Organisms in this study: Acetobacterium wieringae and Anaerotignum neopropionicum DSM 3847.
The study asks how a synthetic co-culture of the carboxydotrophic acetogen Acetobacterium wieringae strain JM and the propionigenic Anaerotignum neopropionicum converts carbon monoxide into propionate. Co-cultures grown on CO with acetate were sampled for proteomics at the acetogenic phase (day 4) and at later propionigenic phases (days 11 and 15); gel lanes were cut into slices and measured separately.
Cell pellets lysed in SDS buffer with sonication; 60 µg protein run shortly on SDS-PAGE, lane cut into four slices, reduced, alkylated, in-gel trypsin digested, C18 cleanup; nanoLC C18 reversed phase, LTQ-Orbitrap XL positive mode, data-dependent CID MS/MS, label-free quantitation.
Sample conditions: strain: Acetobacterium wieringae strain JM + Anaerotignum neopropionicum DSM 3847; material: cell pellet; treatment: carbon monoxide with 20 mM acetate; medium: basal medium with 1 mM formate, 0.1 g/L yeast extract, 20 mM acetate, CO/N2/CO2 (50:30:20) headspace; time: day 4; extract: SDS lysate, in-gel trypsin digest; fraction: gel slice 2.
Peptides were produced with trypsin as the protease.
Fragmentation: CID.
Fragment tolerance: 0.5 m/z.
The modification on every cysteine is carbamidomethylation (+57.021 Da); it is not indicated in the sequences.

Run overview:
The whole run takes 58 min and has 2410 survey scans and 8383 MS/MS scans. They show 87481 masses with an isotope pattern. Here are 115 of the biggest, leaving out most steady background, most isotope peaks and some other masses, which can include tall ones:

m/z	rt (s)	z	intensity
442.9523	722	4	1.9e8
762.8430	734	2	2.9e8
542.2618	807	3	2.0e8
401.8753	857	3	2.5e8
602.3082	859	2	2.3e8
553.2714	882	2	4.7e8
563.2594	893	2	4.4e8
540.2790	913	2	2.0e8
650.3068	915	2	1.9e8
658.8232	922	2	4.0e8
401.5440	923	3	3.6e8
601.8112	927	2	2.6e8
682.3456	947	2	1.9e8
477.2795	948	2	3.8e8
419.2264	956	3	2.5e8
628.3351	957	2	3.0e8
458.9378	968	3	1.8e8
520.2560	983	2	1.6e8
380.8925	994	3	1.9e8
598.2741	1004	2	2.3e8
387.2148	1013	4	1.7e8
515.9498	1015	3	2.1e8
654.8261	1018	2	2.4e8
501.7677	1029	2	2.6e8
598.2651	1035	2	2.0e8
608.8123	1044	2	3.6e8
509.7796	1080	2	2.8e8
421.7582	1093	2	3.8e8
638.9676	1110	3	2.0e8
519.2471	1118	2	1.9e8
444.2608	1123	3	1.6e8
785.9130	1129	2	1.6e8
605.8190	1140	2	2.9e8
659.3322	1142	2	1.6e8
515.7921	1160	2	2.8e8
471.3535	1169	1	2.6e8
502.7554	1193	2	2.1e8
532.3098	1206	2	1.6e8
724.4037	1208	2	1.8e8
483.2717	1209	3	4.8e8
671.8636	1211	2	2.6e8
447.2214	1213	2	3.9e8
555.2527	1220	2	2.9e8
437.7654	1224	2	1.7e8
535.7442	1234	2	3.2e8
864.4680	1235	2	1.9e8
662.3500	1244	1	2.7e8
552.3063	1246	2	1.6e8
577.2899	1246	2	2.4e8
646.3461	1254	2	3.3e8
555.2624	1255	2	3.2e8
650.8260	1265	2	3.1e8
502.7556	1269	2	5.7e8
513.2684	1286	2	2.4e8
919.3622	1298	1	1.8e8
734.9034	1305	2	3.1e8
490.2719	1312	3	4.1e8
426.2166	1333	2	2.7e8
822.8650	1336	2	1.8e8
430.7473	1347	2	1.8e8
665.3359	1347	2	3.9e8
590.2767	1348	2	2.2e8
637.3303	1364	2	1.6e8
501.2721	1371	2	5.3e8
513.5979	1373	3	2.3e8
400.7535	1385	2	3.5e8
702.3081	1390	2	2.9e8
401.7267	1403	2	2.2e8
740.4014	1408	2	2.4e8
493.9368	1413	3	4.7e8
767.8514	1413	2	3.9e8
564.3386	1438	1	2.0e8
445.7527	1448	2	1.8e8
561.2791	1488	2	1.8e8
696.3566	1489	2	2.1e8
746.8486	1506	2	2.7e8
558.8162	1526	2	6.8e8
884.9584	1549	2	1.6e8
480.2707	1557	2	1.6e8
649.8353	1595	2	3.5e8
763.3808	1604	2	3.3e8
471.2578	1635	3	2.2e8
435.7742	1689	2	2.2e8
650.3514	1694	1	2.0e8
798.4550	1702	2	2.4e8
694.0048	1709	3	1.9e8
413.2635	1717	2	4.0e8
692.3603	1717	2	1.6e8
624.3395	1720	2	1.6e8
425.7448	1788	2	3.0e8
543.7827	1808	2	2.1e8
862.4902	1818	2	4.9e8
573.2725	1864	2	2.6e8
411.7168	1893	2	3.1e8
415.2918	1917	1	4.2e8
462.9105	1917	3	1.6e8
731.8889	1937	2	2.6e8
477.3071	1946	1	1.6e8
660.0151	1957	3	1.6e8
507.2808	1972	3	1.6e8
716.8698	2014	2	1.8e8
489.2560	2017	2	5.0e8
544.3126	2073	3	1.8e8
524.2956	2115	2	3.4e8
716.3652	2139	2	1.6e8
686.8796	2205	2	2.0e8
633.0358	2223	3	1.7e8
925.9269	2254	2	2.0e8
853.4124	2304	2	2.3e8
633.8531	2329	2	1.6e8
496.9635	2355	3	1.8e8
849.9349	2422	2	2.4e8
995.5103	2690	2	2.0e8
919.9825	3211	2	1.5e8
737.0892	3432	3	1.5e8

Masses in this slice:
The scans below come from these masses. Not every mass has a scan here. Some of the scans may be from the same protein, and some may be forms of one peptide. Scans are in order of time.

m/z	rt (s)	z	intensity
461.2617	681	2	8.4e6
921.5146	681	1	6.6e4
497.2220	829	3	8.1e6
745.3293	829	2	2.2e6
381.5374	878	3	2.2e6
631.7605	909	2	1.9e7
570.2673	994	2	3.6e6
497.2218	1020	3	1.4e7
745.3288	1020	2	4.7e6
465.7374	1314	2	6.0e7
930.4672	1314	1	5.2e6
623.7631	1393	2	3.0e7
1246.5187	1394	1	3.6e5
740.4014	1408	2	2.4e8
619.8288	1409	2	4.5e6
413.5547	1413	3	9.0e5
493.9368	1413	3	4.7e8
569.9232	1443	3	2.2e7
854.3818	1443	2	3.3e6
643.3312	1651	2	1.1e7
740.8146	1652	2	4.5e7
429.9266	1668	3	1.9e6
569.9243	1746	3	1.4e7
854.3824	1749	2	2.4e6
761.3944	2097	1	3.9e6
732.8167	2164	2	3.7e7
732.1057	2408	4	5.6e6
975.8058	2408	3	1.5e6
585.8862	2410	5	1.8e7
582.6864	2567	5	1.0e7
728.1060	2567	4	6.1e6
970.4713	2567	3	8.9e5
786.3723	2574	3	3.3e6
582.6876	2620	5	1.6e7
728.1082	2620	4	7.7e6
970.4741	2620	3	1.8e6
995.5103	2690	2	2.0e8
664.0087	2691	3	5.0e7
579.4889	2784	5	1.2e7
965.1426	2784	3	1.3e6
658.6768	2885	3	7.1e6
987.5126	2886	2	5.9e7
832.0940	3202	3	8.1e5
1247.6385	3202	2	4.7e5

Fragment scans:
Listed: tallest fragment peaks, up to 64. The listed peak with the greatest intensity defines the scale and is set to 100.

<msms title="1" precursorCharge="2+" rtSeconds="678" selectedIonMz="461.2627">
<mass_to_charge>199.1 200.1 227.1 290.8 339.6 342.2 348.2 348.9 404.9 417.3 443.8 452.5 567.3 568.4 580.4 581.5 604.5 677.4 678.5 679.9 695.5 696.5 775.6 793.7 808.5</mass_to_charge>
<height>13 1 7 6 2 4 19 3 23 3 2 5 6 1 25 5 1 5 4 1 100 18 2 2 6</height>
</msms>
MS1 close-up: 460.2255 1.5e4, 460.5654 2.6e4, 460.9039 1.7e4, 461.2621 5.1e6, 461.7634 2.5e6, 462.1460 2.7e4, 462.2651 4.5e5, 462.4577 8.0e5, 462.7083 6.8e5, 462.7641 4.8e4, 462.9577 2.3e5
Best hit: IIDYNRK 0.95
Source protein: Iron-containing alcohol dehydrogenase (FXB42_01820, A0A5D0WWM4)
Fragment ions: y3 = 417.3 | y4 = 580.4 | y4²⁺ = 290.8 | y5 = 695.5 | y5²⁺ = 348.2 | y6 = 808.5 | y6²⁺ = 404.9 | b2 = 227.1 | b3 = 342.2 | y5-H2O = 677.4 | a2 = 199.1 | precursor-H2O²⁺ = 452.5 | y4 iso1 = 581.5 | y5 iso1 = 696.5

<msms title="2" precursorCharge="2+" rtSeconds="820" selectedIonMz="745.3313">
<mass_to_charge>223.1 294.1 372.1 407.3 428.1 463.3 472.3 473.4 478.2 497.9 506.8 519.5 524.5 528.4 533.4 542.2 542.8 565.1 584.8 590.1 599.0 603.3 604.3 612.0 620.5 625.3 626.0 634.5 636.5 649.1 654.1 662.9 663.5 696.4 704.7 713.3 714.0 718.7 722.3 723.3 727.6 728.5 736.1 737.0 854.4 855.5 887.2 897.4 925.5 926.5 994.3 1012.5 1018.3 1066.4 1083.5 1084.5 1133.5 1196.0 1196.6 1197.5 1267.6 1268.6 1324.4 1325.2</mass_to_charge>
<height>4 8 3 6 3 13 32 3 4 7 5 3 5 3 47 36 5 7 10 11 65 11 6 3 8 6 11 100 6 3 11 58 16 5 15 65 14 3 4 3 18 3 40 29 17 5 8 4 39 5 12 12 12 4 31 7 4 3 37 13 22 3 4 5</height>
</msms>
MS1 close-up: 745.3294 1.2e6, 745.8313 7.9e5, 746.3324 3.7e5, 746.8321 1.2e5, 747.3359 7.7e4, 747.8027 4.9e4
Best hit: AREDMHNASALAGM(+15.99) 0.99
Source protein: Iron-containing alcohol dehydrogenase (FXB42_01820, A0A5D0WWM4)
Fragment ions: y2 = 223.1 | y3 = 294.1 | y4 = 407.3 | y5 = 478.2 | y7 = 636.5 | y10 = 1018.3 | y11 = 1133.5 | b4 = 472.3 | b5 = 603.3 | b7 = 854.4 | b8 = 925.5 | b8²⁺ = 463.3 | b9 = 1012.5 | b9²⁺ = 506.8 | b10 = 1083.5 | b10²⁺ = 542.2 | b11 = 1196.6 | b11²⁺ = 599.0 | b12 = 1267.6 | b12²⁺ = 634.5 | b13²⁺ = 662.9 | b6-H2O = 722.3 | b9-H2O = 994.3 | b10-NH3 = 1066.4 | a8 = 897.4 | precursor-H2O²⁺ = 736.1 | b4 iso1 = 473.4 | b5 iso1 = 604.3 | b7 iso1 = 855.5 | b8 iso1 = 926.5 | b10 iso1 = 1084.5 | b11 iso1 = 1197.5 | b12 iso1 = 1268.6

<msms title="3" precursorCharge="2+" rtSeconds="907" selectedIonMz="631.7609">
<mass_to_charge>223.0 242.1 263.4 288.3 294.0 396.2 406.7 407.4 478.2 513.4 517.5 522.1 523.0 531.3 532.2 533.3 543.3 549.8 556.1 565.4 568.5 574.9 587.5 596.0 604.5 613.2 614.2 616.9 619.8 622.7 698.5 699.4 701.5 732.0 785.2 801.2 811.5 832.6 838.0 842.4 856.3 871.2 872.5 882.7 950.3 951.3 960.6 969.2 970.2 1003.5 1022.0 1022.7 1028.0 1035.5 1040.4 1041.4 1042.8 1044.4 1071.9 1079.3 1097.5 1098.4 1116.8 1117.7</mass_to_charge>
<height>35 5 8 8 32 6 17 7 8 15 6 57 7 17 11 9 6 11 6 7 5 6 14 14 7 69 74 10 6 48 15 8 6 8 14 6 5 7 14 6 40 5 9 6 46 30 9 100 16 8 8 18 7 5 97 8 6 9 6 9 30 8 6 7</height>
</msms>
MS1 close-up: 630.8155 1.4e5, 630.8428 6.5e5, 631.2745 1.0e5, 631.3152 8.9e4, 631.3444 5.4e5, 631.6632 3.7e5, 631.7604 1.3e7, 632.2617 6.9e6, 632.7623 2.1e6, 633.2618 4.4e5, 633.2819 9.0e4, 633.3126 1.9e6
Against scan 2, the neutral mass is about 227.14 Da lighter. Recurring here: scan 2's y2, y3 and y5. Shifted by that mass: that scan's b9 to 785.2 (b7 here), b10 to 856.3 (b8 here), b11 to 969.2 (b9 here), b12 to 1040.4 (b10 here).
Best hit: EDMHNASALAGM(+15.99) 0.99
Source protein: Iron-containing alcohol dehydrogenase (FXB42_01820, A0A5D0WWM4)
Fragment ions: y2 = 223.0 | y3 = 294.0 | y5 = 478.2 | y6 = 565.4 | b7 = 785.2 | b8 = 856.3 | b9 = 969.2 | b10 = 1040.4 | b11 = 1097.5 | b11-H2O = 1079.3 | precursor-H2O²⁺ = 622.7 | b9 iso1 = 970.2 | b10 iso1 = 1041.4 | b11 iso1 = 1098.4

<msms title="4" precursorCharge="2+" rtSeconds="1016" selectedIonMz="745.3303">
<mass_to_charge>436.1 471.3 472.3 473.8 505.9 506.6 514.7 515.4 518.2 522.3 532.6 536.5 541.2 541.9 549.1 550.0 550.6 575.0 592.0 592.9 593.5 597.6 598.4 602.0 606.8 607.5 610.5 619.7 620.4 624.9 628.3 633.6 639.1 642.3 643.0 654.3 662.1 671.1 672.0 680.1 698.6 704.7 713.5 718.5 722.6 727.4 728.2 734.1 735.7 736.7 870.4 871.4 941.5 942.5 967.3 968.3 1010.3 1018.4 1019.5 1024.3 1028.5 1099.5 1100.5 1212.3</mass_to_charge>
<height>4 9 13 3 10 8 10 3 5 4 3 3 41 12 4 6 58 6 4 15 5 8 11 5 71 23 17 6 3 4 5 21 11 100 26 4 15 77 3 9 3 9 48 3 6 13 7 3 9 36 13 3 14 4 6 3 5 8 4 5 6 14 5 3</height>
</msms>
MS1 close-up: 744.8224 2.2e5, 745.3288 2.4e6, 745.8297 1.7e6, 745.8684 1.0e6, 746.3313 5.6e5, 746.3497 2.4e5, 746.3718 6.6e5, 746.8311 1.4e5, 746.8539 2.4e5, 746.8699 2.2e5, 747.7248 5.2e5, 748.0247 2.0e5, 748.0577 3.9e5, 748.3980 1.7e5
Best hit: AREDM(+15.99)HNASALAGM 0.99
Source protein: Iron-containing alcohol dehydrogenase (FXB42_01820, A0A5D0WWM4)
Fragment ions: y6 = 549.1 | y7 = 620.4 | y10 = 1018.4 | b4 = 472.3 | b7 = 870.4 | b8 = 941.5 | b8²⁺ = 471.3 | b9 = 1028.5 | b9²⁺ = 514.7 | b10 = 1099.5 | b10²⁺ = 550.6 | b11²⁺ = 606.8 | b12²⁺ = 642.3 | b13²⁺ = 671.1 | precursor-H2O²⁺ = 736.7 | b8 iso1 = 942.5 | y10 iso1 = 1019.5 | b10 iso1 = 1100.5

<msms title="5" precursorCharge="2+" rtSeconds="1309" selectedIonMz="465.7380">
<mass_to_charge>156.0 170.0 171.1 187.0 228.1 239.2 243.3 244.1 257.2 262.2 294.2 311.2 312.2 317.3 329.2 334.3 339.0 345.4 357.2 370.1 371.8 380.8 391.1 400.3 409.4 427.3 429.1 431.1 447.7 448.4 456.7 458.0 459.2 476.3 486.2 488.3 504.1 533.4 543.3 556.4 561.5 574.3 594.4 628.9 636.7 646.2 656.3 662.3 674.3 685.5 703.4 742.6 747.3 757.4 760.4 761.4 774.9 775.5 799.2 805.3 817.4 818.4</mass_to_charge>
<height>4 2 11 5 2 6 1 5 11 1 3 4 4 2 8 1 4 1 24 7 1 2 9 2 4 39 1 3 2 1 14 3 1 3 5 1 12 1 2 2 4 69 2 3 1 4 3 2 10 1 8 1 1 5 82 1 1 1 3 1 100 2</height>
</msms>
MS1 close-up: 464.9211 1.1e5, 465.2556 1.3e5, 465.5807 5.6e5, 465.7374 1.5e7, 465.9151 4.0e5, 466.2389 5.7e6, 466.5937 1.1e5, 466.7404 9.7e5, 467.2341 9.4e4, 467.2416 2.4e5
Best hit: IGGEFGITH 0.99
Source protein: Iron-containing alcohol dehydrogenase (FXB42_01820, A0A5D0WWM4)
Fragment ions: y1 = 156.0 | y2 = 257.2 | y3 = 370.1 | y4 = 427.3 | y5 = 574.3 | y6 = 703.4 | y7 = 760.4 | y8 = 817.4 | b2 = 171.1 | b4 = 357.2 | b5 = 504.1 | b6 = 561.5 | b7 = 674.3 | y2-H2O = 239.2 | b5-H2O = 486.2 | b6-H2O = 543.3 | b7-H2O = 656.3 | b8-H2O = 757.4 | a4 = 329.2 | a5 = 476.3 | precursor-H2O²⁺ = 456.7 | y7 iso1 = 761.4 | y8 iso1 = 818.4

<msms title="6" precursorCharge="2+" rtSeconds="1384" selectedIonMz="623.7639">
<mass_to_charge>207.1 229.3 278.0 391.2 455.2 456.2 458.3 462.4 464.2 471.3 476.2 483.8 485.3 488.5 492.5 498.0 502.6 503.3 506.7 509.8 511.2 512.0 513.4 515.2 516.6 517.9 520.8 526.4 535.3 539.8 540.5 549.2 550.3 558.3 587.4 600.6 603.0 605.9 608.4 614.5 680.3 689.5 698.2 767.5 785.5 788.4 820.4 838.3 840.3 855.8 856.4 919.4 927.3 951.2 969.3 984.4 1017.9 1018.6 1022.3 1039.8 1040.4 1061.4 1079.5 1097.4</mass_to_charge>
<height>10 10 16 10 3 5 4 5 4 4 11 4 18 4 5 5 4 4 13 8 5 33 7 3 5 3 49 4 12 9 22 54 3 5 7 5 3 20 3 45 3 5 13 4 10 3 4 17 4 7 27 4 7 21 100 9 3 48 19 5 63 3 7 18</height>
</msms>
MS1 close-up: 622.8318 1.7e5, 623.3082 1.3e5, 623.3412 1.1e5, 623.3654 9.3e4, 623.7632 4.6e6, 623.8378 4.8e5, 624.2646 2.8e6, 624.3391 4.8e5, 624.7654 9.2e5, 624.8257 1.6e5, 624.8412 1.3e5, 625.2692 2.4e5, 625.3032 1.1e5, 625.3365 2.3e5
Compared with scan 3, the neutral mass is about 15.99 Da lighter. The peaks in common include that scan's b8, b9, b10 and b11. Moved by the same mass: scan 3's y2 to 207.1, y3 to 278.0, y6 to 549.2.
Best hit: EDMHNASALAGM 0.99
Source protein: Iron-containing alcohol dehydrogenase (FXB42_01820, A0A5D0WWM4)
Fragment ions: y2 = 207.1 | y3 = 278.0 | y4 = 391.2 | y6 = 549.2 | b6 = 698.2 | b8 = 856.4 | b9 = 969.3 | b9²⁺ = 485.3 | b10 = 1040.4 | b10²⁺ = 520.8 | b11 = 1097.4 | y10-H2O = 984.4 | b6-H2O = 680.3 | b8-H2O = 838.3 | b10-H2O = 1022.3 | b11-H2O = 1079.5 | precursor-H2O²⁺ = 614.5 | y6 iso1 = 550.3

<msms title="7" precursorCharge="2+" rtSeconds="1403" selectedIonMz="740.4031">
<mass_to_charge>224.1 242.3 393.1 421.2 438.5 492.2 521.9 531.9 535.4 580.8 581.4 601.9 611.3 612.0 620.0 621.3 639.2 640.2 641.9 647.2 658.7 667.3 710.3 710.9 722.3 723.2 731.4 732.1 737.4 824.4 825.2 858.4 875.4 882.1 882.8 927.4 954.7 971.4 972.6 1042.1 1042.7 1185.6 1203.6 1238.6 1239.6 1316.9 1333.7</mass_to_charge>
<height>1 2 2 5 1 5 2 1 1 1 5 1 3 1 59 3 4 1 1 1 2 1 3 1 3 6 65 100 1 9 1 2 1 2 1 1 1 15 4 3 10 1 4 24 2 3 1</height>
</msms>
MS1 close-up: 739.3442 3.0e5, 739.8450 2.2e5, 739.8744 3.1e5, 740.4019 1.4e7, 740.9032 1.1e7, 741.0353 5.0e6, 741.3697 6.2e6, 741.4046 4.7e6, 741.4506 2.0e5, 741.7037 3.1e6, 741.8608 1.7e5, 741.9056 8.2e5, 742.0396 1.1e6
Best hit: QLPVAFNEPSHIK 0.99
Source protein: Iron-containing alcohol dehydrogenase (FXB42_01820, A0A5D0WWM4)
Fragment ions: y5 = 581.4 | y6 = 710.3 | y7 = 824.4 | y8 = 971.4 | y9 = 1042.7 | y11 = 1238.6 | y11²⁺ = 620.0 | b4-NH3 = 421.2 | b5-NH3 = 492.2 | b6-NH3 = 639.2 | b11-NH3 = 1203.6 | b12-NH3 = 1316.9 | precursor-H2O²⁺ = 731.4 | b6-NH3 iso1 = 640.2 | y8 iso1 = 972.6 | y11 iso1 = 1239.6

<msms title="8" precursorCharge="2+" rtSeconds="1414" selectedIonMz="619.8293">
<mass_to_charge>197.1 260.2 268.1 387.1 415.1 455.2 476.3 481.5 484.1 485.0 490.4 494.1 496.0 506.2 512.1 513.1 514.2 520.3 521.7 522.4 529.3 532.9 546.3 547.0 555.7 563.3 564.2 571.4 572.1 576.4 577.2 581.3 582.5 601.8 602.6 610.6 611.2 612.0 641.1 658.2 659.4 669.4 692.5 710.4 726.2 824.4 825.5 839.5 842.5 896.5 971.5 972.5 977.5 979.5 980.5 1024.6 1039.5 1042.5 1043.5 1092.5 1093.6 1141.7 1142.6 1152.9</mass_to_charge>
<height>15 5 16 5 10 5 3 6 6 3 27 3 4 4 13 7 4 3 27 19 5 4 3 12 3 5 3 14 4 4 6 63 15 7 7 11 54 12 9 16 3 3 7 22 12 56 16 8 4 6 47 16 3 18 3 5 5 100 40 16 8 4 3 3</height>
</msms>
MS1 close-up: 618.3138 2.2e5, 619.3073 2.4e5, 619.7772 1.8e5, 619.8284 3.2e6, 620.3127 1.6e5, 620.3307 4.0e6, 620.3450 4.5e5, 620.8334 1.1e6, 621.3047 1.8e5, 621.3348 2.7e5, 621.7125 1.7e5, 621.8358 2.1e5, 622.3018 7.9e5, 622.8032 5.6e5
Compared with scan 7, the neutral mass is about 241.15 Da lighter. The two peak together, so the shorter may have broken off the longer in the ion source. The peaks in common include scan 7's y5, y6, y7, y8 and y9.
Best hit: PVAFNEPSHIK 0.99
Source protein: Iron-containing alcohol dehydrogenase (FXB42_01820, A0A5D0WWM4)
Fragment ions: y2 = 260.2 | y4 = 484.1 | y5 = 581.3 | y6 = 710.4 | y7 = 824.4 | y8 = 971.5 | y9 = 1042.5 | y9²⁺ = 521.7 | y10 = 1141.7 | y10²⁺ = 571.4 | b2 = 197.1 | b3 = 268.1 | b4 = 415.1 | b5 = 529.3 | b6 = 658.2 | b8 = 842.5 | b9 = 979.5 | b9²⁺ = 490.4 | b10 = 1092.5 | b10²⁺ = 547.0 | y5-H2O = 563.3 | y6-H2O = 692.5 | y9-H2O = 1024.6 | a4 = 387.1 | precursor-H2O²⁺ = 611.2 | y5 iso1 = 582.5 | b6 iso1 = 659.4 | y7 iso1 = 825.5 | y8 iso1 = 972.5 | b9 iso1 = 980.5 | y9 iso1 = 1043.5 | b10 iso1 = 1093.6 | y10 iso1 = 1142.6

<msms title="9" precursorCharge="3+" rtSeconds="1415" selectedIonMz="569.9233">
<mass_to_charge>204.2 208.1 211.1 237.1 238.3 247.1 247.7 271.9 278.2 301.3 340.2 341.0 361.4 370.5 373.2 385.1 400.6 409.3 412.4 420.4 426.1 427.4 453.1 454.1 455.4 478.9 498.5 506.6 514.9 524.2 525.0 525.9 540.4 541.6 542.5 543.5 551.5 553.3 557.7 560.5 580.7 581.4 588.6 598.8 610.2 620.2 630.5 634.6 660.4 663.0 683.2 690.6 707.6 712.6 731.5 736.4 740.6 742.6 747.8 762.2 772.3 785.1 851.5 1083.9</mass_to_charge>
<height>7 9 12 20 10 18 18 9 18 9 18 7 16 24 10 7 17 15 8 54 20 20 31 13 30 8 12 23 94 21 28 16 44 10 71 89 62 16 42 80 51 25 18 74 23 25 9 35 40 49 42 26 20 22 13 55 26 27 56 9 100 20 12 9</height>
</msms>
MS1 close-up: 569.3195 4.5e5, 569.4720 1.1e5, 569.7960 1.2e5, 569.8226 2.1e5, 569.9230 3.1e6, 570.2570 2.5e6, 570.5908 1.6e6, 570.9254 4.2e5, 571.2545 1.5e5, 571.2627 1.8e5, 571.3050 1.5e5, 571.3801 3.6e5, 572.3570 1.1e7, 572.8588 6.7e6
Relative to scan 2, this peptide measures about 218.10 Da heavier. Shared peaks include scan 2's b9²⁺, b10²⁺, b11²⁺, b12²⁺ and b13²⁺.
Best hit: AREDMHNASALAGM(+15.99)AF 0.99
Source protein: Iron-containing alcohol dehydrogenase (FXB42_01820, A0A5D0WWM4)
Fragment ions: y2 = 237.1 | y11²⁺ = 553.3 | b9²⁺ = 506.6 | b10²⁺ = 542.5 | b11²⁺ = 598.8 | b12²⁺ = 634.6 | b13²⁺ = 663.0 | b14²⁺ = 736.4 | b15²⁺ = 772.3 | b15³⁺ = 514.9 | b2-NH3 = 211.1 | b3-NH3 = 340.2

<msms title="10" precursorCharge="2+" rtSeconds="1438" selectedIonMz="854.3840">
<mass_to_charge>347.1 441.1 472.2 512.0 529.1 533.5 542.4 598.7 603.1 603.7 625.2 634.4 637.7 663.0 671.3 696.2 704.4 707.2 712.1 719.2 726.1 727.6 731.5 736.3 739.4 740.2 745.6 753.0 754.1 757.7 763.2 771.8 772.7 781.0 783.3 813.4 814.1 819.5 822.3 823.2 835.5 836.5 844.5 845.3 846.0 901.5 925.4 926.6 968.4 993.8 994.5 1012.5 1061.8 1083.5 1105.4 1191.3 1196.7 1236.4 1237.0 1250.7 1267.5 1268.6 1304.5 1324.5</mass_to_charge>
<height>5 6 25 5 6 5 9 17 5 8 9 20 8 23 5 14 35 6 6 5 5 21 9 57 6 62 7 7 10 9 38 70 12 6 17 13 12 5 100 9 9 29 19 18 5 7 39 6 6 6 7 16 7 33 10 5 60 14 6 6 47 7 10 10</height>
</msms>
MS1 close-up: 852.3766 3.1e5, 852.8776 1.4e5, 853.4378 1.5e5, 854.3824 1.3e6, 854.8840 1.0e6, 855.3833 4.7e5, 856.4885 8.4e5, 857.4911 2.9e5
The same neutral mass as scan 9, at another charge and at about the same time. The peaks in common include scan 9's b10²⁺, b11²⁺, b12²⁺, b13²⁺, b14²⁺ and b15²⁺.
Best hit: AREDMHNASALAGM(+15.99)AF 0.99
Source protein: Iron-containing alcohol dehydrogenase (FXB42_01820, A0A5D0WWM4)
Fragment ions: y4 = 441.1 | y5 = 512.0 | y6 = 625.2 | y7 = 696.2 | y8 = 783.3 | y10 = 968.4 | y11 = 1105.4 | y12 = 1236.4 | b4 = 472.2 | b5 = 603.1 | b6 = 740.2 | b8 = 925.4 | b9 = 1012.5 | b10 = 1083.5 | b10²⁺ = 542.4 | b11 = 1196.7 | b11²⁺ = 598.7 | b12 = 1267.5 | b12²⁺ = 634.4 | b13 = 1324.5 | b13²⁺ = 663.0 | b14²⁺ = 736.3 | b15²⁺ = 771.8 | b9-H2O = 994.5 | b12-NH3 = 1250.7 | b7-H2O or y9-H2O = 836.5 | b12 iso1 = 1268.6

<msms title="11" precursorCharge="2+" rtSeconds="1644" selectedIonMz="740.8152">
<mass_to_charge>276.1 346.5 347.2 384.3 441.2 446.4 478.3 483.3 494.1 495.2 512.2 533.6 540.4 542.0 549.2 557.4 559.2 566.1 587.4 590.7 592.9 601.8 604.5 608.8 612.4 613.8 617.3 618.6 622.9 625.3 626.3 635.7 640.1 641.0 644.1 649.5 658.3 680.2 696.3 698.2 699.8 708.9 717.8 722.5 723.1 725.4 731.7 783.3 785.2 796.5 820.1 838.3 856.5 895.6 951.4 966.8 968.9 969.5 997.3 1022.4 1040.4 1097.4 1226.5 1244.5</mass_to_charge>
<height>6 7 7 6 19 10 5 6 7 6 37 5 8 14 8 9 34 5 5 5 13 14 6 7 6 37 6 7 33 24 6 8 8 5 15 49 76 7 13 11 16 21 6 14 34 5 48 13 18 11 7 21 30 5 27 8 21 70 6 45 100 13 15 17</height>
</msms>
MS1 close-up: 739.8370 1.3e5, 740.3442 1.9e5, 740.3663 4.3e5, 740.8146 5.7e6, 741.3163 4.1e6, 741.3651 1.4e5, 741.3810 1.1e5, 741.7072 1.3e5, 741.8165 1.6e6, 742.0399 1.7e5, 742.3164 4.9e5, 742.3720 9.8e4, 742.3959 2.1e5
Compared with scan 3, this peptide measures about 218.11 Da heavier. The peaks in common include that scan's b7, b8, b9, b10 and b11. Shifted by that mass: scan 3's y2 to 441.2 (y4 here), y3 to 512.2 (y5 here), y5 to 696.3 (y7 here), y6 to 783.3 (y8 here).
Best hit: EDMHNASALAGM(+15.99)AF 0.99
Source protein: Iron-containing alcohol dehydrogenase (FXB42_01820, A0A5D0WWM4)
Fragment ions: y3 = 384.3 | y4 = 441.2 | y5 = 512.2 | y6 = 625.3 | y7 = 696.3 | y8 = 783.3 | b6 = 698.2 | b7 = 785.2 | b8 = 856.5 | b9 = 969.5 | b10 = 1040.4 | b11 = 1097.4 | b12 = 1244.5 | b12²⁺ = 622.9 | b13²⁺ = 658.3 | y5-H2O = 494.1 | b6-H2O = 680.2 | b8-H2O = 838.3 | b10-H2O = 1022.4 | b12-H2O = 1226.5 | b9-H2O or y10-NH3 = 951.4 | precursor-H2O²⁺ = 731.7 | y6 iso1 = 626.3

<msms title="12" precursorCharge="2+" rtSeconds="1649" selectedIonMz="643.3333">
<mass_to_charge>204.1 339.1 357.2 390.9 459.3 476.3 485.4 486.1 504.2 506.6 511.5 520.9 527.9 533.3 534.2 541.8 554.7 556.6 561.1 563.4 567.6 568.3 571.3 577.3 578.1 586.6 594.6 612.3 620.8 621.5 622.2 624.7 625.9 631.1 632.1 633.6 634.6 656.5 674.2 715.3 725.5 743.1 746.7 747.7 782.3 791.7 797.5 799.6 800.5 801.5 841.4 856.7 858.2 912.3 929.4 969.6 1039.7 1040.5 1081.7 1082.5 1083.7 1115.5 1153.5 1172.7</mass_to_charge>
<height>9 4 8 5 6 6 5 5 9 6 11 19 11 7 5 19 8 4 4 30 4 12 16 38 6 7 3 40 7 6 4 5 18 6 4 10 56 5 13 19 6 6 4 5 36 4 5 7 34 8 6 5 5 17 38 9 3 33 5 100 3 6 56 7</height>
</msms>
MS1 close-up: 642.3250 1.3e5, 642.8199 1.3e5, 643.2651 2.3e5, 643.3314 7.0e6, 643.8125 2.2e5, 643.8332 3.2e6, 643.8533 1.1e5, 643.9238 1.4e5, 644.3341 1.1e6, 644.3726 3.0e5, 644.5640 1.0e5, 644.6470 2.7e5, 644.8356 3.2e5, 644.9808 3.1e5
Against scan 5, this peptide measures about 355.19 Da heavier. Recurring here: scan 5's b4, b5, b6 and b7. Shifted by that mass: that scan's y2 to 612.3 (y6 here), y3 to 725.5 (y7 here), y4 to 782.3 (y8 here), y5 to 929.4 (y9 here), y7 to 1115.5 (y11 here).
Best hit: IGGEFGITHGLAN 0.99
Source protein: Iron-containing alcohol dehydrogenase (FXB42_01820, A0A5D0WWM4)
Fragment ions: y2 = 204.1 | y6 = 612.3 | y7 = 725.5 | y8 = 782.3 | y9 = 929.4 | y11 = 1115.5 | b4 = 357.2 | b5 = 504.2 | b6 = 561.1 | b7 = 674.2 | b9 = 912.3 | b10 = 969.6 | b11 = 1082.5 | b11²⁺ = 541.8 | b12 = 1153.5 | b12²⁺ = 577.3 | y10-H2O²⁺ = 520.9 | b4-H2O = 339.1 | b5-H2O = 486.1 | b12-H2O²⁺ = 568.3 | a5 = 476.3 | precursor-H2O²⁺ = 634.6

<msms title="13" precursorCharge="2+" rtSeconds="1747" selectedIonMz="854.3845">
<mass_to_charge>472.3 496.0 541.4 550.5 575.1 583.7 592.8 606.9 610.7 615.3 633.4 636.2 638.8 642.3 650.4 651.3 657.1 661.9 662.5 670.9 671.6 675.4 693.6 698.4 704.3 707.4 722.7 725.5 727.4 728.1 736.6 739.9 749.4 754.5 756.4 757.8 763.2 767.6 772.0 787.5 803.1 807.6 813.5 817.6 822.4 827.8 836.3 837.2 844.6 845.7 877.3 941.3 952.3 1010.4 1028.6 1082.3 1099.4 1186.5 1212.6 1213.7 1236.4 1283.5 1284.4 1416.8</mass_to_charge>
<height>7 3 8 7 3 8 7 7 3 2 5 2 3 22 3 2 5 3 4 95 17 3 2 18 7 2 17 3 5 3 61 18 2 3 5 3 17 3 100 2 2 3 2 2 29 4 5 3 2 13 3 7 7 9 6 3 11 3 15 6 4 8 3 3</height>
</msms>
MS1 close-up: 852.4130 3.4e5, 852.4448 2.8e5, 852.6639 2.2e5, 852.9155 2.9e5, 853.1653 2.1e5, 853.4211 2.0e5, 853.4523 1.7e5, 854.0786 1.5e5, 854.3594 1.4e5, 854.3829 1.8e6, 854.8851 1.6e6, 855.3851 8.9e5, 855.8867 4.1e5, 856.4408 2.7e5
The same precursor as scan 10, but 5 min later. A modification may sit on another residue here, which would move the fragments between the two sites. The peaks in common include scan 10's b4, b14²⁺, b15²⁺ and y12.
Best hit: AREDM(+15.99)HNASALAGMAF 0.98
Source protein: Iron-containing alcohol dehydrogenase (FXB42_01820, A0A5D0WWM4)
Fragment ions: y10 = 952.3 | y12 = 1236.4 | b4 = 472.3 | b6 = 756.4 | b8 = 941.3 | b10 = 1099.4 | b11 = 1212.6 | b12 = 1283.5 | b12²⁺ = 642.3 | b13²⁺ = 670.9 | b14²⁺ = 736.6 | b15²⁺ = 772.0 | y8-H2O = 749.4 | b9-H2O = 1010.4 | b10-NH3 = 1082.3 | b11 iso1 = 1213.7 | b12 iso1 = 1284.4

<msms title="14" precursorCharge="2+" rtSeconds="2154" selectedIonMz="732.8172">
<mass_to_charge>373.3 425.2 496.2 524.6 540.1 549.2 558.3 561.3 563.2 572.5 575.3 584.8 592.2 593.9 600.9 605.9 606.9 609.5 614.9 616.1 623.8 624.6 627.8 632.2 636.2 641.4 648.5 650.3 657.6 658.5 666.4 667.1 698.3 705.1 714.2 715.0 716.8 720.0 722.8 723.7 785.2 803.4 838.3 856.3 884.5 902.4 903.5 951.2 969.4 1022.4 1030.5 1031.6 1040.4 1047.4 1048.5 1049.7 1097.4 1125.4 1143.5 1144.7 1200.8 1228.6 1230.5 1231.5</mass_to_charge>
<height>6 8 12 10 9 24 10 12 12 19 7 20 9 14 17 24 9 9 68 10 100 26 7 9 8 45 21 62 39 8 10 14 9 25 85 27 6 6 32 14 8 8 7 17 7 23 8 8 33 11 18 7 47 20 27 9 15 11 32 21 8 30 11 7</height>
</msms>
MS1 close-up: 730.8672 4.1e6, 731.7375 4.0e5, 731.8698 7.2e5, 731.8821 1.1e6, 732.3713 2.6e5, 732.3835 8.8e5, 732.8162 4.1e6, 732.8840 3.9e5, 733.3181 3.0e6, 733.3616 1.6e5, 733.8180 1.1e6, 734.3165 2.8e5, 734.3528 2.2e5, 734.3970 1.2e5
Compared with scan 11, the neutral mass is about 16.00 Da lighter. Shared peaks include scan 11's b6, b7, b8, b9, b10 and b11. Shifted by that mass, divided by the ion's charge: scan 11's b12 to 1228.6, b12²⁺ to 614.9, b13²⁺ to 650.3, y4 to 425.2, y5 to 496.2.
Best hit: EDMHNASALAGMAF 0.99
Source protein: Iron-containing alcohol dehydrogenase (FXB42_01820, A0A5D0WWM4)
Fragment ions: y4 = 425.2 | y5 = 496.2 | y6 = 609.5 | b6 = 698.3 | b7 = 785.2 | b8 = 856.3 | b9 = 969.4 | b10 = 1040.4 | b11 = 1097.4 | b12 = 1228.6 | b12²⁺ = 614.9 | b13²⁺ = 650.3 | b9-H2O = 951.2 | b10-H2O = 1022.4

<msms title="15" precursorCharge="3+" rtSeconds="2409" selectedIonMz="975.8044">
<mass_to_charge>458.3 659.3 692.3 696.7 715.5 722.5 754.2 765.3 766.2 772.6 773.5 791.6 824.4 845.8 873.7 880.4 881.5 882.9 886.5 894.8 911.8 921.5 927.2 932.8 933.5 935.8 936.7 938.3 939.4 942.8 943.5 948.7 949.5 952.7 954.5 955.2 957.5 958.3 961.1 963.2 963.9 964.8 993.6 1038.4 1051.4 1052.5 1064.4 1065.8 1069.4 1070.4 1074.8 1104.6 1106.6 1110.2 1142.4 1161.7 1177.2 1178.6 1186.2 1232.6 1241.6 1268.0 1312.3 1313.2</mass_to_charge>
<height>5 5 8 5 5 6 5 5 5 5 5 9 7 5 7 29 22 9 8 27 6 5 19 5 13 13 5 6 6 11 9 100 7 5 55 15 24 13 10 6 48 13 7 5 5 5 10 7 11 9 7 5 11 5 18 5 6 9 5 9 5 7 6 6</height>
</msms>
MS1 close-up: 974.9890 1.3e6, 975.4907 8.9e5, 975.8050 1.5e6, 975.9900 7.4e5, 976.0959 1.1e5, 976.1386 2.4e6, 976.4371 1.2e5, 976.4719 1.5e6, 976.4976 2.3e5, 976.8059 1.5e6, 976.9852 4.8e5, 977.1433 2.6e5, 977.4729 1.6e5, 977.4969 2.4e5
Best hit: EDM(+15.99)HNASALAGM(+15.99)AFTNASLGLVHSLAHK 0.90
Source protein: Iron-containing alcohol dehydrogenase (FXB42_01820, A0A5D0WWM4)
Fragment ions: y6 = 692.3 | y7 = 791.6 | y10 = 1074.8 | y11 = 1161.7 | y12 = 1232.6 | y18²⁺ = 935.8 | y22²⁺ = 1106.6 | y23²⁺ = 1142.4 | b17²⁺ = 882.9 | b23²⁺ = 1186.2 | y8-H2O = 886.5 | b10-H2O = 1038.4

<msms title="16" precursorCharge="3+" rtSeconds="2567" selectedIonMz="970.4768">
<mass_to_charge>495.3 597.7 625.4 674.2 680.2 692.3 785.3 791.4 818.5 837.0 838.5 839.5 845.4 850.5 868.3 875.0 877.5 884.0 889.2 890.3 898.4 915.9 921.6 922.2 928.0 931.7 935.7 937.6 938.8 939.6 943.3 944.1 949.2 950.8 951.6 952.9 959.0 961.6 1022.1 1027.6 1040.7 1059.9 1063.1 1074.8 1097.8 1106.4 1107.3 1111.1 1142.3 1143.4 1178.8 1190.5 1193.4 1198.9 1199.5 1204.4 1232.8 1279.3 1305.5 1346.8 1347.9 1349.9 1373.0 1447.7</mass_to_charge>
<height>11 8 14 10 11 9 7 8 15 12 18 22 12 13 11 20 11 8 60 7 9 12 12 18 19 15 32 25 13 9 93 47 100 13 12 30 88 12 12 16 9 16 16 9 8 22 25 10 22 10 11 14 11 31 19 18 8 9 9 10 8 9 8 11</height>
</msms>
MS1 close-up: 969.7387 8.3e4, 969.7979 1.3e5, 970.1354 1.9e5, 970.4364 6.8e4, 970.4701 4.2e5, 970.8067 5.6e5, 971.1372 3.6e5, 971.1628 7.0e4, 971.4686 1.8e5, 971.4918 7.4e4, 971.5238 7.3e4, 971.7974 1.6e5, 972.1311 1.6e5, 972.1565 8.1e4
Relative to scan 15, this peptide measures about 15.98 Da lighter. Recurring here: that scan's y6, y7, y10, y12, y18²⁺ and y23²⁺. Shifted by that mass, divided by the ion's charge: scan 15's b17²⁺ to 875.0.
Best hit: EDMHNASALAGM(+15.99)AFTNASLGLVHSLAHK 0.99
Source protein: Iron-containing alcohol dehydrogenase (FXB42_01820, A0A5D0WWM4)
Fragment ions: y6 = 692.3 | y7 = 791.4 | y9 = 961.6 | y10 = 1074.8 | y12 = 1232.8 | y13 = 1346.8 | y14 = 1447.7 | y18²⁺ = 935.7 | y20²⁺ = 1027.6 | y21²⁺ = 1063.1 | y23²⁺ = 1142.3 | y24²⁺ = 1198.9 | y26³⁺ = 889.2 | b7 = 785.3 | b16²⁺ = 839.5 | b17²⁺ = 875.0 | b21²⁺ = 1059.9 | y22-H2O²⁺ = 1097.8 | b6-H2O = 680.2 | y13 iso1 = 1347.9

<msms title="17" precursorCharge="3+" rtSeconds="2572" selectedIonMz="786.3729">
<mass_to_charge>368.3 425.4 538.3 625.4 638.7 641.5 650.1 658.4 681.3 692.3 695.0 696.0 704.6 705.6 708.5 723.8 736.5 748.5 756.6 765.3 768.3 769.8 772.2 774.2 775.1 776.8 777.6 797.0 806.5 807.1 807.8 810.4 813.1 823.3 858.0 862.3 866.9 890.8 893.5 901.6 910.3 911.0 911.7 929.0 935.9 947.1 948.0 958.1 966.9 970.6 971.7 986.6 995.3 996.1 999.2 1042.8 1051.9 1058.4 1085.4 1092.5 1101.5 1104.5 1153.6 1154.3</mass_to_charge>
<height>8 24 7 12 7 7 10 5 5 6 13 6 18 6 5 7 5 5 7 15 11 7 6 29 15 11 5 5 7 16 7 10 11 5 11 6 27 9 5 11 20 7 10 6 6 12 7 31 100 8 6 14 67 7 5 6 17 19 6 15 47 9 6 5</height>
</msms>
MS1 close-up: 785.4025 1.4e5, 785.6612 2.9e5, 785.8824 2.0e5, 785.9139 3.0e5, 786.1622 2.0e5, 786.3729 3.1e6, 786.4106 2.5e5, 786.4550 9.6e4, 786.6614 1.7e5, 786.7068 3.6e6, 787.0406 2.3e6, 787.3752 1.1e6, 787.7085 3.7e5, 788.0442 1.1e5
Best hit: EDMHNASALAGMAFTNASLGLVH 0.99
Source protein: Iron-containing alcohol dehydrogenase (FXB42_01820, A0A5D0WWM4)
Fragment ions: y3 = 368.3 | y4 = 425.4 | y5 = 538.3 | y6 = 625.4 | y8 = 810.4 | y9 = 911.7 | y10 = 1058.4 | y14²⁺ = 695.0 | b14²⁺ = 723.8 | b17²⁺ = 866.9 | b18²⁺ = 910.3 | b19²⁺ = 966.9 | b20²⁺ = 995.3 | b21²⁺ = 1051.9 | b22²⁺ = 1101.5 | y9-H2O = 893.5 | b6-NH3 = 681.3 | b7-NH3 = 768.3 | b18-H2O²⁺ = 901.6 | b19-H2O²⁺ = 958.1 | b20-H2O²⁺ = 986.6

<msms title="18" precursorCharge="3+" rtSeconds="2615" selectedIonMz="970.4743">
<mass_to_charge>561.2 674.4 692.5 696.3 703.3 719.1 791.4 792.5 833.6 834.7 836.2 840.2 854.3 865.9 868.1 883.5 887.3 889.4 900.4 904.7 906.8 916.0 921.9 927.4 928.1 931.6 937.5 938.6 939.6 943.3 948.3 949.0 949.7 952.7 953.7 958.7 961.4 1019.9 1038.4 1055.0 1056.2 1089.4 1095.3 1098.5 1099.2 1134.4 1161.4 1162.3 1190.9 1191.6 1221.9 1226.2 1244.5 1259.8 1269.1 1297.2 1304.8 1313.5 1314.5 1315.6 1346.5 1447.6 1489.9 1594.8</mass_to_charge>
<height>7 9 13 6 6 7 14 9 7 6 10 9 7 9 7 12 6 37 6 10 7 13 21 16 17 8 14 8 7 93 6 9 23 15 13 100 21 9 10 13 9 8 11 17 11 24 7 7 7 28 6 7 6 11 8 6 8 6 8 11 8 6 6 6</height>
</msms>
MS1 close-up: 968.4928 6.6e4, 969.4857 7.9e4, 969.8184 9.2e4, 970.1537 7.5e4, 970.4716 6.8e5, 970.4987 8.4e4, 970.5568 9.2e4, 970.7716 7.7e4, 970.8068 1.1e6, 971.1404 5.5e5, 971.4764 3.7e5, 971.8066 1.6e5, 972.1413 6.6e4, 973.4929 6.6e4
The same precursor as scan 16. A modification may sit on another residue here, which would move the fragments between the two sites. The peaks in common include that scan's y6, y7, y9, y14 and y26³⁺.
Best hit: EDM(+15.99)HNASALAGMAFTNASLGLVHSLAHK 0.99
Source protein: Iron-containing alcohol dehydrogenase (FXB42_01820, A0A5D0WWM4)
Fragment ions: y6 = 692.5 | y7 = 791.4 | y8 = 904.7 | y9 = 961.4 | y14 = 1447.6 | y15 = 1594.8 | y16²⁺ = 833.6 | y18²⁺ = 927.4 | y20²⁺ = 1019.9 | y21²⁺ = 1055.0 | y22²⁺ = 1098.5 | y23²⁺ = 1134.4 | y25²⁺ = 1259.8 | y25³⁺ = 840.2 | y26³⁺ = 889.4 | b12 = 1244.5 | b13 = 1315.6 | b24²⁺ = 1221.9 | b26²⁺ = 1313.5 | b6-H2O = 696.3 | b8-H2O = 854.3 | b10-H2O = 1038.4 | b17-H2O²⁺ = 865.9 | b25-H2O²⁺ = 1269.1 | b26-H2O²⁺ = 1304.8

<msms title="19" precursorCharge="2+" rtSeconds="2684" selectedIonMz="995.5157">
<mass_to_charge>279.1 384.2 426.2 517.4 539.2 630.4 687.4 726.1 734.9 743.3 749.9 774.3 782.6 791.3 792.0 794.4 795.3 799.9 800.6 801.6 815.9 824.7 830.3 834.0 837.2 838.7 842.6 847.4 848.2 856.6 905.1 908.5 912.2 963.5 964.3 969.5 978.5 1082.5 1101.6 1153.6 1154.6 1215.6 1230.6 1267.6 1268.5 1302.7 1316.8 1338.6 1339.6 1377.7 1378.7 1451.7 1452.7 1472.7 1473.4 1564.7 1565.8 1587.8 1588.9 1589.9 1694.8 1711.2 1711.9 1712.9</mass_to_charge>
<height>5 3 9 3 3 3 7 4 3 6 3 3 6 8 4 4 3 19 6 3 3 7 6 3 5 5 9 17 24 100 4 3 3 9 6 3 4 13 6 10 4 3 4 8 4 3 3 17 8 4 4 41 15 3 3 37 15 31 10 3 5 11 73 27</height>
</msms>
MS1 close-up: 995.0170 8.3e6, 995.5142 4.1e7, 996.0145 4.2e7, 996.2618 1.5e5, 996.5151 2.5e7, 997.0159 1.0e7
Relative to scan 12, this peptide measures about 704.36 Da heavier. Shared peaks include that scan's b9, b10, b11 and b12. Moved by the same mass: scan 12's y2 to 908.5 (y8 here), y6 to 1316.8 (y12 here).
Best hit: IGGEFGITHGLANAILM(+15.99)PY 0.99
Source protein: Iron-containing alcohol dehydrogenase (FXB42_01820, A0A5D0WWM4)
Fragment ions: y2 = 279.1 | y3 = 426.2 | y4 = 539.2 | y7 = 837.2 | y8 = 908.5 | y11 = 1215.6 | y12 = 1316.8 | b9 = 912.2 | b10 = 969.5 | b11 = 1082.5 | b12 = 1153.6 | b13 = 1267.6 | b14 = 1338.6 | b15 = 1451.7 | b16 = 1564.7 | b17 = 1711.9 | b17²⁺ = 856.6 | b17-NH3 = 1694.8 | b17-H2O²⁺ = 847.4 | b12 iso1 = 1154.6 | b13 iso1 = 1268.5 | b14 iso1 = 1339.6 | b15 iso1 = 1452.7 | b16 iso1 = 1565.8 | b17 iso1 = 1712.9

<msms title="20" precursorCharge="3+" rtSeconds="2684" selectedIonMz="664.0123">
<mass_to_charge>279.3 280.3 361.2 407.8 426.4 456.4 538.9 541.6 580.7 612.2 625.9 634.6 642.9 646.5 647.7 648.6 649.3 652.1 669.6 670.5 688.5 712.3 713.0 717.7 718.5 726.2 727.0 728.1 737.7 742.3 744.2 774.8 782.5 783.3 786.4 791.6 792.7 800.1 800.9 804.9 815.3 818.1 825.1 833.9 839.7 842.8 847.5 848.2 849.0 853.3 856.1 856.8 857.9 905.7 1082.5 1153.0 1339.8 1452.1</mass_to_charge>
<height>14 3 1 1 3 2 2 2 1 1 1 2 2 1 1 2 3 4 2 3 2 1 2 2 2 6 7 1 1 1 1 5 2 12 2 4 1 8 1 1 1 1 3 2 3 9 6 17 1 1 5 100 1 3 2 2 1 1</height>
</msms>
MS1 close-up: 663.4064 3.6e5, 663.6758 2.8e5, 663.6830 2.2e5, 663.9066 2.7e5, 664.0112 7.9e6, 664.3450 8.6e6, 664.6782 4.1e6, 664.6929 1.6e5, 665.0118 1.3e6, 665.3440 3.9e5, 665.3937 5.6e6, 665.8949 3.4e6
Same neutral mass as scan 19, in a different charge state and at about the same time. The peaks in common include that scan's b17²⁺, y2 and y3.
Best hit: IGGEFGITHGLANAILM(+15.99)PY 0.85
Source protein: Iron-containing alcohol dehydrogenase (FXB42_01820, A0A5D0WWM4)
Fragment ions: y2 = 279.3 | y3 = 426.4 | b16²⁺ = 783.3 | b17²⁺ = 856.8 | b17-H2O²⁺ = 847.5

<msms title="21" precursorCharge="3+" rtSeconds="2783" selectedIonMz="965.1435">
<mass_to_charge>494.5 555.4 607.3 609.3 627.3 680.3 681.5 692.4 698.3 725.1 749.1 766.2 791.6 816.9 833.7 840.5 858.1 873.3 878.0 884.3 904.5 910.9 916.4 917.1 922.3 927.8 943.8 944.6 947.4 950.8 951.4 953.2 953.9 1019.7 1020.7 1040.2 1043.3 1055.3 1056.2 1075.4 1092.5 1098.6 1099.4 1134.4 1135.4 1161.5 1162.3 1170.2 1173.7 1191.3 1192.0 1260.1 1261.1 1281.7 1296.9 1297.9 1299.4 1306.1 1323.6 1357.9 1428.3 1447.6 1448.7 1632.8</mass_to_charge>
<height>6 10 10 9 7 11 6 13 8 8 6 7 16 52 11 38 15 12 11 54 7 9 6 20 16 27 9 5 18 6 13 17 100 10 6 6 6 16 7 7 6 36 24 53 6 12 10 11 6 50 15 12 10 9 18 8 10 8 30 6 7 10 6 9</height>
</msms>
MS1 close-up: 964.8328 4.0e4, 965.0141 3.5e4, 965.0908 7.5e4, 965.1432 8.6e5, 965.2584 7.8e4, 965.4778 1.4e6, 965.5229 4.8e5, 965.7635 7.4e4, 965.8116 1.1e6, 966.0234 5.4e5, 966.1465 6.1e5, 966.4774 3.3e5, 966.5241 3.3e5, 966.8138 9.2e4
Against scan 18, the neutral mass is about 15.99 Da lighter. Shared peaks include that scan's y16²⁺, y18²⁺, y20²⁺, y21²⁺, y22²⁺, y23²⁺, y25²⁺ and y25³⁺. Moved by the same mass: that scan's b13 to 1299.4.
Best hit: EDMHNASALAGMAFTNASLGLVHSLAHK 0.99
Source protein: Iron-containing alcohol dehydrogenase (FXB42_01820, A0A5D0WWM4)
Fragment ions: y5 = 555.4 | y6 = 692.4 | y7 = 791.6 | y8 = 904.5 | y16²⁺ = 833.7 | y18²⁺ = 927.8 | y20²⁺ = 1019.7 | y21²⁺ = 1055.3 | y22²⁺ = 1098.6 | y23²⁺ = 1134.4 | y24²⁺ = 1191.3 | y25²⁺ = 1260.1 | y25³⁺ = 840.5 | y27³⁺ = 922.3 | b5 = 627.3 | b6 = 698.3 | b13 = 1299.4 | b23²⁺ = 1170.2 | b26²⁺ = 1306.1 | b5-H2O = 609.3 | b9-H2O = 951.4 | b13-H2O = 1281.7 | b17-H2O²⁺ = 858.1 | b22-H2O²⁺ = 1092.5 | b26-H2O²⁺ = 1296.9 | b6-H2O or y20³⁺ = 680.3

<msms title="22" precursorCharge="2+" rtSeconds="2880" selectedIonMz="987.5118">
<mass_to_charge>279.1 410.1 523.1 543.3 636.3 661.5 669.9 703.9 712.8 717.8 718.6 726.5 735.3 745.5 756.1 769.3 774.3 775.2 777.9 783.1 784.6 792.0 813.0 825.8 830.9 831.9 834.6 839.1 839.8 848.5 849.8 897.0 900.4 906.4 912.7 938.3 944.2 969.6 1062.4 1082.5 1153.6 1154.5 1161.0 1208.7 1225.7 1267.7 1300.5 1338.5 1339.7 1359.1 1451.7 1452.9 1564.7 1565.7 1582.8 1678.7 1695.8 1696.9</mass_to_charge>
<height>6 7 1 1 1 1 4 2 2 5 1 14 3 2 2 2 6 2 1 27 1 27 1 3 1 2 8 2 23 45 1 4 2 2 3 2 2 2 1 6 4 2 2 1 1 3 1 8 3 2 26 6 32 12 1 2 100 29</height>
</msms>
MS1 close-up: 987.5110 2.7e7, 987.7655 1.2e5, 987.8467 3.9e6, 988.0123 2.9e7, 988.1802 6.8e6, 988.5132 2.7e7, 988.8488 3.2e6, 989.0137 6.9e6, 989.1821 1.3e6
Against scan 20, this peptide measures about 16.01 Da lighter. Recurring here: scan 20's b16²⁺ and y2. Shifted by that mass, divided by the ion's charge: that scan's b17²⁺ to 848.5, y3 to 410.1.
Best hit: IGGEFGITHGLANAILMPY 0.99
Source protein: Iron-containing alcohol dehydrogenase (FXB42_01820, A0A5D0WWM4)
Fragment ions: y2 = 279.1 | y3 = 410.1 | y5 = 636.3 | b11 = 1082.5 | b12 = 1153.6 | b13 = 1267.7 | b14 = 1338.5 | b14²⁺ = 669.9 | b15 = 1451.7 | b15²⁺ = 726.5 | b16 = 1564.7 | b16²⁺ = 783.1 | b17 = 1695.8 | b17²⁺ = 848.5 | b18²⁺ = 897.0 | b17-NH3²⁺ or b17-H2O²⁺ = 839.8 | b12 iso1 = 1154.5 | b14 iso1 = 1339.7 | b16 iso1 = 1565.7 | b17 iso1 = 1696.9

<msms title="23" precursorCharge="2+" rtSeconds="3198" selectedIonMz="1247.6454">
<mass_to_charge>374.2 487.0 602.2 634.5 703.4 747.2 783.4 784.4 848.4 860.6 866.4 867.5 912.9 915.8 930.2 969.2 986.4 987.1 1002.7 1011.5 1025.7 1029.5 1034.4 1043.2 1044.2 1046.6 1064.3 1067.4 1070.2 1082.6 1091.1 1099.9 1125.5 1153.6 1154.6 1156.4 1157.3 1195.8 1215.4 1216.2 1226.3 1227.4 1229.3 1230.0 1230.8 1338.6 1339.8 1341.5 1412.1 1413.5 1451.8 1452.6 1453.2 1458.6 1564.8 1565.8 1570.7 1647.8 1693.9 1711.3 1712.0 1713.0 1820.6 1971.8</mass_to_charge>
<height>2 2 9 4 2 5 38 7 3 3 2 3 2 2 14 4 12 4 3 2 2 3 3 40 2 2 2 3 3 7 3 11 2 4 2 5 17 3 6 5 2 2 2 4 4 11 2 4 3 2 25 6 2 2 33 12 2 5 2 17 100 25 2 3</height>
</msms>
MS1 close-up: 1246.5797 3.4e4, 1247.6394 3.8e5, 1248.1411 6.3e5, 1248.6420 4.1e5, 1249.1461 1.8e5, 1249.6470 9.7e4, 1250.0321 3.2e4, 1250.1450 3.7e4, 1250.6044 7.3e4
Against scan 19, this peptide measures about 504.26 Da heavier. The peaks in common include that scan's b10, b11, b12, b14, b15, b16 and b17. Moved by the same mass: that scan's y2 to 783.4 (y6 here), y3 to 930.2 (y7 here), y7 to 1341.5 (y11 here).
Best hit: IGGEFGITHGLANAILM(+15.99)PYIIDY 0.99
Source protein: Iron-containing alcohol dehydrogenase (FXB42_01820, A0A5D0WWM4)
Fragment ions: y6 = 783.4 | y7 = 930.2 | y9 = 1156.4 | y10 = 1227.4 | y11 = 1341.5 | y15²⁺ = 860.6 | b10 = 969.2 | b11 = 1082.6 | b12 = 1153.6 | b13²⁺ = 634.5 | b14 = 1338.6 | b15 = 1451.8 | b16 = 1564.8 | b17 = 1712.0 | b19 = 1971.8 | b19²⁺ = 986.4 | b21²⁺ = 1099.9 | b22²⁺ = 1157.3 | b17-H2O = 1693.9 | a8 = 747.2 | y8 or b20²⁺ = 1043.2 | y6 iso1 = 784.4 | b12 iso1 = 1154.6 | b14 iso1 = 1339.8 | b16 iso1 = 1565.8 | b17 iso1 = 1713.0

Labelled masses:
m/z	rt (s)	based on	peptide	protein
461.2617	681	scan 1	IIDYNRK	Iron-containing alcohol dehydrogenase (A0A5D0WWM4)
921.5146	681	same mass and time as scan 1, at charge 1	IIDYNRK	Iron-containing alcohol dehydrogenase (A0A5D0WWM4)
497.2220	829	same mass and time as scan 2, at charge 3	AREDMHNASALAGM(+15.99)	Iron-containing alcohol dehydrogenase (A0A5D0WWM4)
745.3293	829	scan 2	AREDMHNASALAGM(+15.99)	Iron-containing alcohol dehydrogenase (A0A5D0WWM4)
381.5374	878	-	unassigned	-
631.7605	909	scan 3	EDMHNASALAGM(+15.99)	Iron-containing alcohol dehydrogenase (A0A5D0WWM4)
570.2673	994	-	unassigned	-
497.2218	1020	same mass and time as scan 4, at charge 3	AREDM(+15.99)HNASALAGM	Iron-containing alcohol dehydrogenase (A0A5D0WWM4)
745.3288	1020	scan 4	AREDM(+15.99)HNASALAGM	Iron-containing alcohol dehydrogenase (A0A5D0WWM4)
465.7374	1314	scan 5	IGGEFGITH	Iron-containing alcohol dehydrogenase (A0A5D0WWM4)
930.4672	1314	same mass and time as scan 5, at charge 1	IGGEFGITH	Iron-containing alcohol dehydrogenase (A0A5D0WWM4)
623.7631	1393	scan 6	EDMHNASALAGM	Iron-containing alcohol dehydrogenase (A0A5D0WWM4)
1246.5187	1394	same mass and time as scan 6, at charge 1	EDMHNASALAGM	Iron-containing alcohol dehydrogenase (A0A5D0WWM4)
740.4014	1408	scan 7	QLPVAFNEPSHIK	Iron-containing alcohol dehydrogenase (A0A5D0WWM4)
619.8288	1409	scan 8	PVAFNEPSHIK	Iron-containing alcohol dehydrogenase (A0A5D0WWM4)
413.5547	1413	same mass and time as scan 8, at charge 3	PVAFNEPSHIK	Iron-containing alcohol dehydrogenase (A0A5D0WWM4)
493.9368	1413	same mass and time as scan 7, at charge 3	QLPVAFNEPSHIK	Iron-containing alcohol dehydrogenase (A0A5D0WWM4)
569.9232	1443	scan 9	AREDMHNASALAGM(+15.99)AF	Iron-containing alcohol dehydrogenase (A0A5D0WWM4)
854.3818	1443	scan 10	AREDMHNASALAGM(+15.99)AF	Iron-containing alcohol dehydrogenase (A0A5D0WWM4)
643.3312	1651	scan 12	IGGEFGITHGLAN	Iron-containing alcohol dehydrogenase (A0A5D0WWM4)
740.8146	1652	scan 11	EDMHNASALAGM(+15.99)AF	Iron-containing alcohol dehydrogenase (A0A5D0WWM4)
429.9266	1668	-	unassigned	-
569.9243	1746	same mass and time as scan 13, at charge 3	AREDM(+15.99)HNASALAGMAF	Iron-containing alcohol dehydrogenase (A0A5D0WWM4)
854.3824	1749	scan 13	AREDM(+15.99)HNASALAGMAF	Iron-containing alcohol dehydrogenase (A0A5D0WWM4)
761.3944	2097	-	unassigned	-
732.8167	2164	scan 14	EDMHNASALAGMAF	Iron-containing alcohol dehydrogenase (A0A5D0WWM4)
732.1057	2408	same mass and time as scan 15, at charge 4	EDM(+15.99)HNASALAGM(+15.99)AFTNASLGLVHSLAHK	Iron-containing alcohol dehydrogenase (A0A5D0WWM4)
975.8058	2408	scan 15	EDM(+15.99)HNASALAGM(+15.99)AFTNASLGLVHSLAHK	Iron-containing alcohol dehydrogenase (A0A5D0WWM4)
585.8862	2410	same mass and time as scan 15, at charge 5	EDM(+15.99)HNASALAGM(+15.99)AFTNASLGLVHSLAHK	Iron-containing alcohol dehydrogenase (A0A5D0WWM4)
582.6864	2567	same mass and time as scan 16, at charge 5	EDMHNASALAGM(+15.99)AFTNASLGLVHSLAHK	Iron-containing alcohol dehydrogenase (A0A5D0WWM4)
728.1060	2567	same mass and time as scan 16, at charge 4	EDMHNASALAGM(+15.99)AFTNASLGLVHSLAHK	Iron-containing alcohol dehydrogenase (A0A5D0WWM4)
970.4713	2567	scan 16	EDMHNASALAGM(+15.99)AFTNASLGLVHSLAHK	Iron-containing alcohol dehydrogenase (A0A5D0WWM4)
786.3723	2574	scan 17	EDMHNASALAGMAFTNASLGLVH	Iron-containing alcohol dehydrogenase (A0A5D0WWM4)
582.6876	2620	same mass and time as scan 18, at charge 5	EDM(+15.99)HNASALAGMAFTNASLGLVHSLAHK	Iron-containing alcohol dehydrogenase (A0A5D0WWM4)
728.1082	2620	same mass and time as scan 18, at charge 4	EDM(+15.99)HNASALAGMAFTNASLGLVHSLAHK	Iron-containing alcohol dehydrogenase (A0A5D0WWM4)
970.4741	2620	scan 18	EDM(+15.99)HNASALAGMAFTNASLGLVHSLAHK	Iron-containing alcohol dehydrogenase (A0A5D0WWM4)
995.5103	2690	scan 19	IGGEFGITHGLANAILM(+15.99)PY	Iron-containing alcohol dehydrogenase (A0A5D0WWM4)
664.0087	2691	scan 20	IGGEFGITHGLANAILM(+15.99)PY	Iron-containing alcohol dehydrogenase (A0A5D0WWM4)
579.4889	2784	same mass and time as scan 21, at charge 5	EDMHNASALAGMAFTNASLGLVHSLAHK	Iron-containing alcohol dehydrogenase (A0A5D0WWM4)
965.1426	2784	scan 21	EDMHNASALAGMAFTNASLGLVHSLAHK	Iron-containing alcohol dehydrogenase (A0A5D0WWM4)
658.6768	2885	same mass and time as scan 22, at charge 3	IGGEFGITHGLANAILMPY	Iron-containing alcohol dehydrogenase (A0A5D0WWM4)
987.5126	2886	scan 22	IGGEFGITHGLANAILMPY	Iron-containing alcohol dehydrogenase (A0A5D0WWM4)
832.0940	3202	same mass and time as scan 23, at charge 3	IGGEFGITHGLANAILM(+15.99)PYIIDY	Iron-containing alcohol dehydrogenase (A0A5D0WWM4)
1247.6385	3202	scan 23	IGGEFGITHGLANAILM(+15.99)PYIIDY	Iron-containing alcohol dehydrogenase (A0A5D0WWM4)

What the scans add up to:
- Scans 1, 2, 3, 4, 5, 6, 7, 8, 9, 10, 11, 12, 13, 14, 15, 16, 17, 18, 19, 20, 21, 22 and 23: 13 peptides of Iron-containing alcohol dehydrogenase (FXB42_01820, A0A5D0WWM4). These scans cover residues 225-293 of its 385 residues.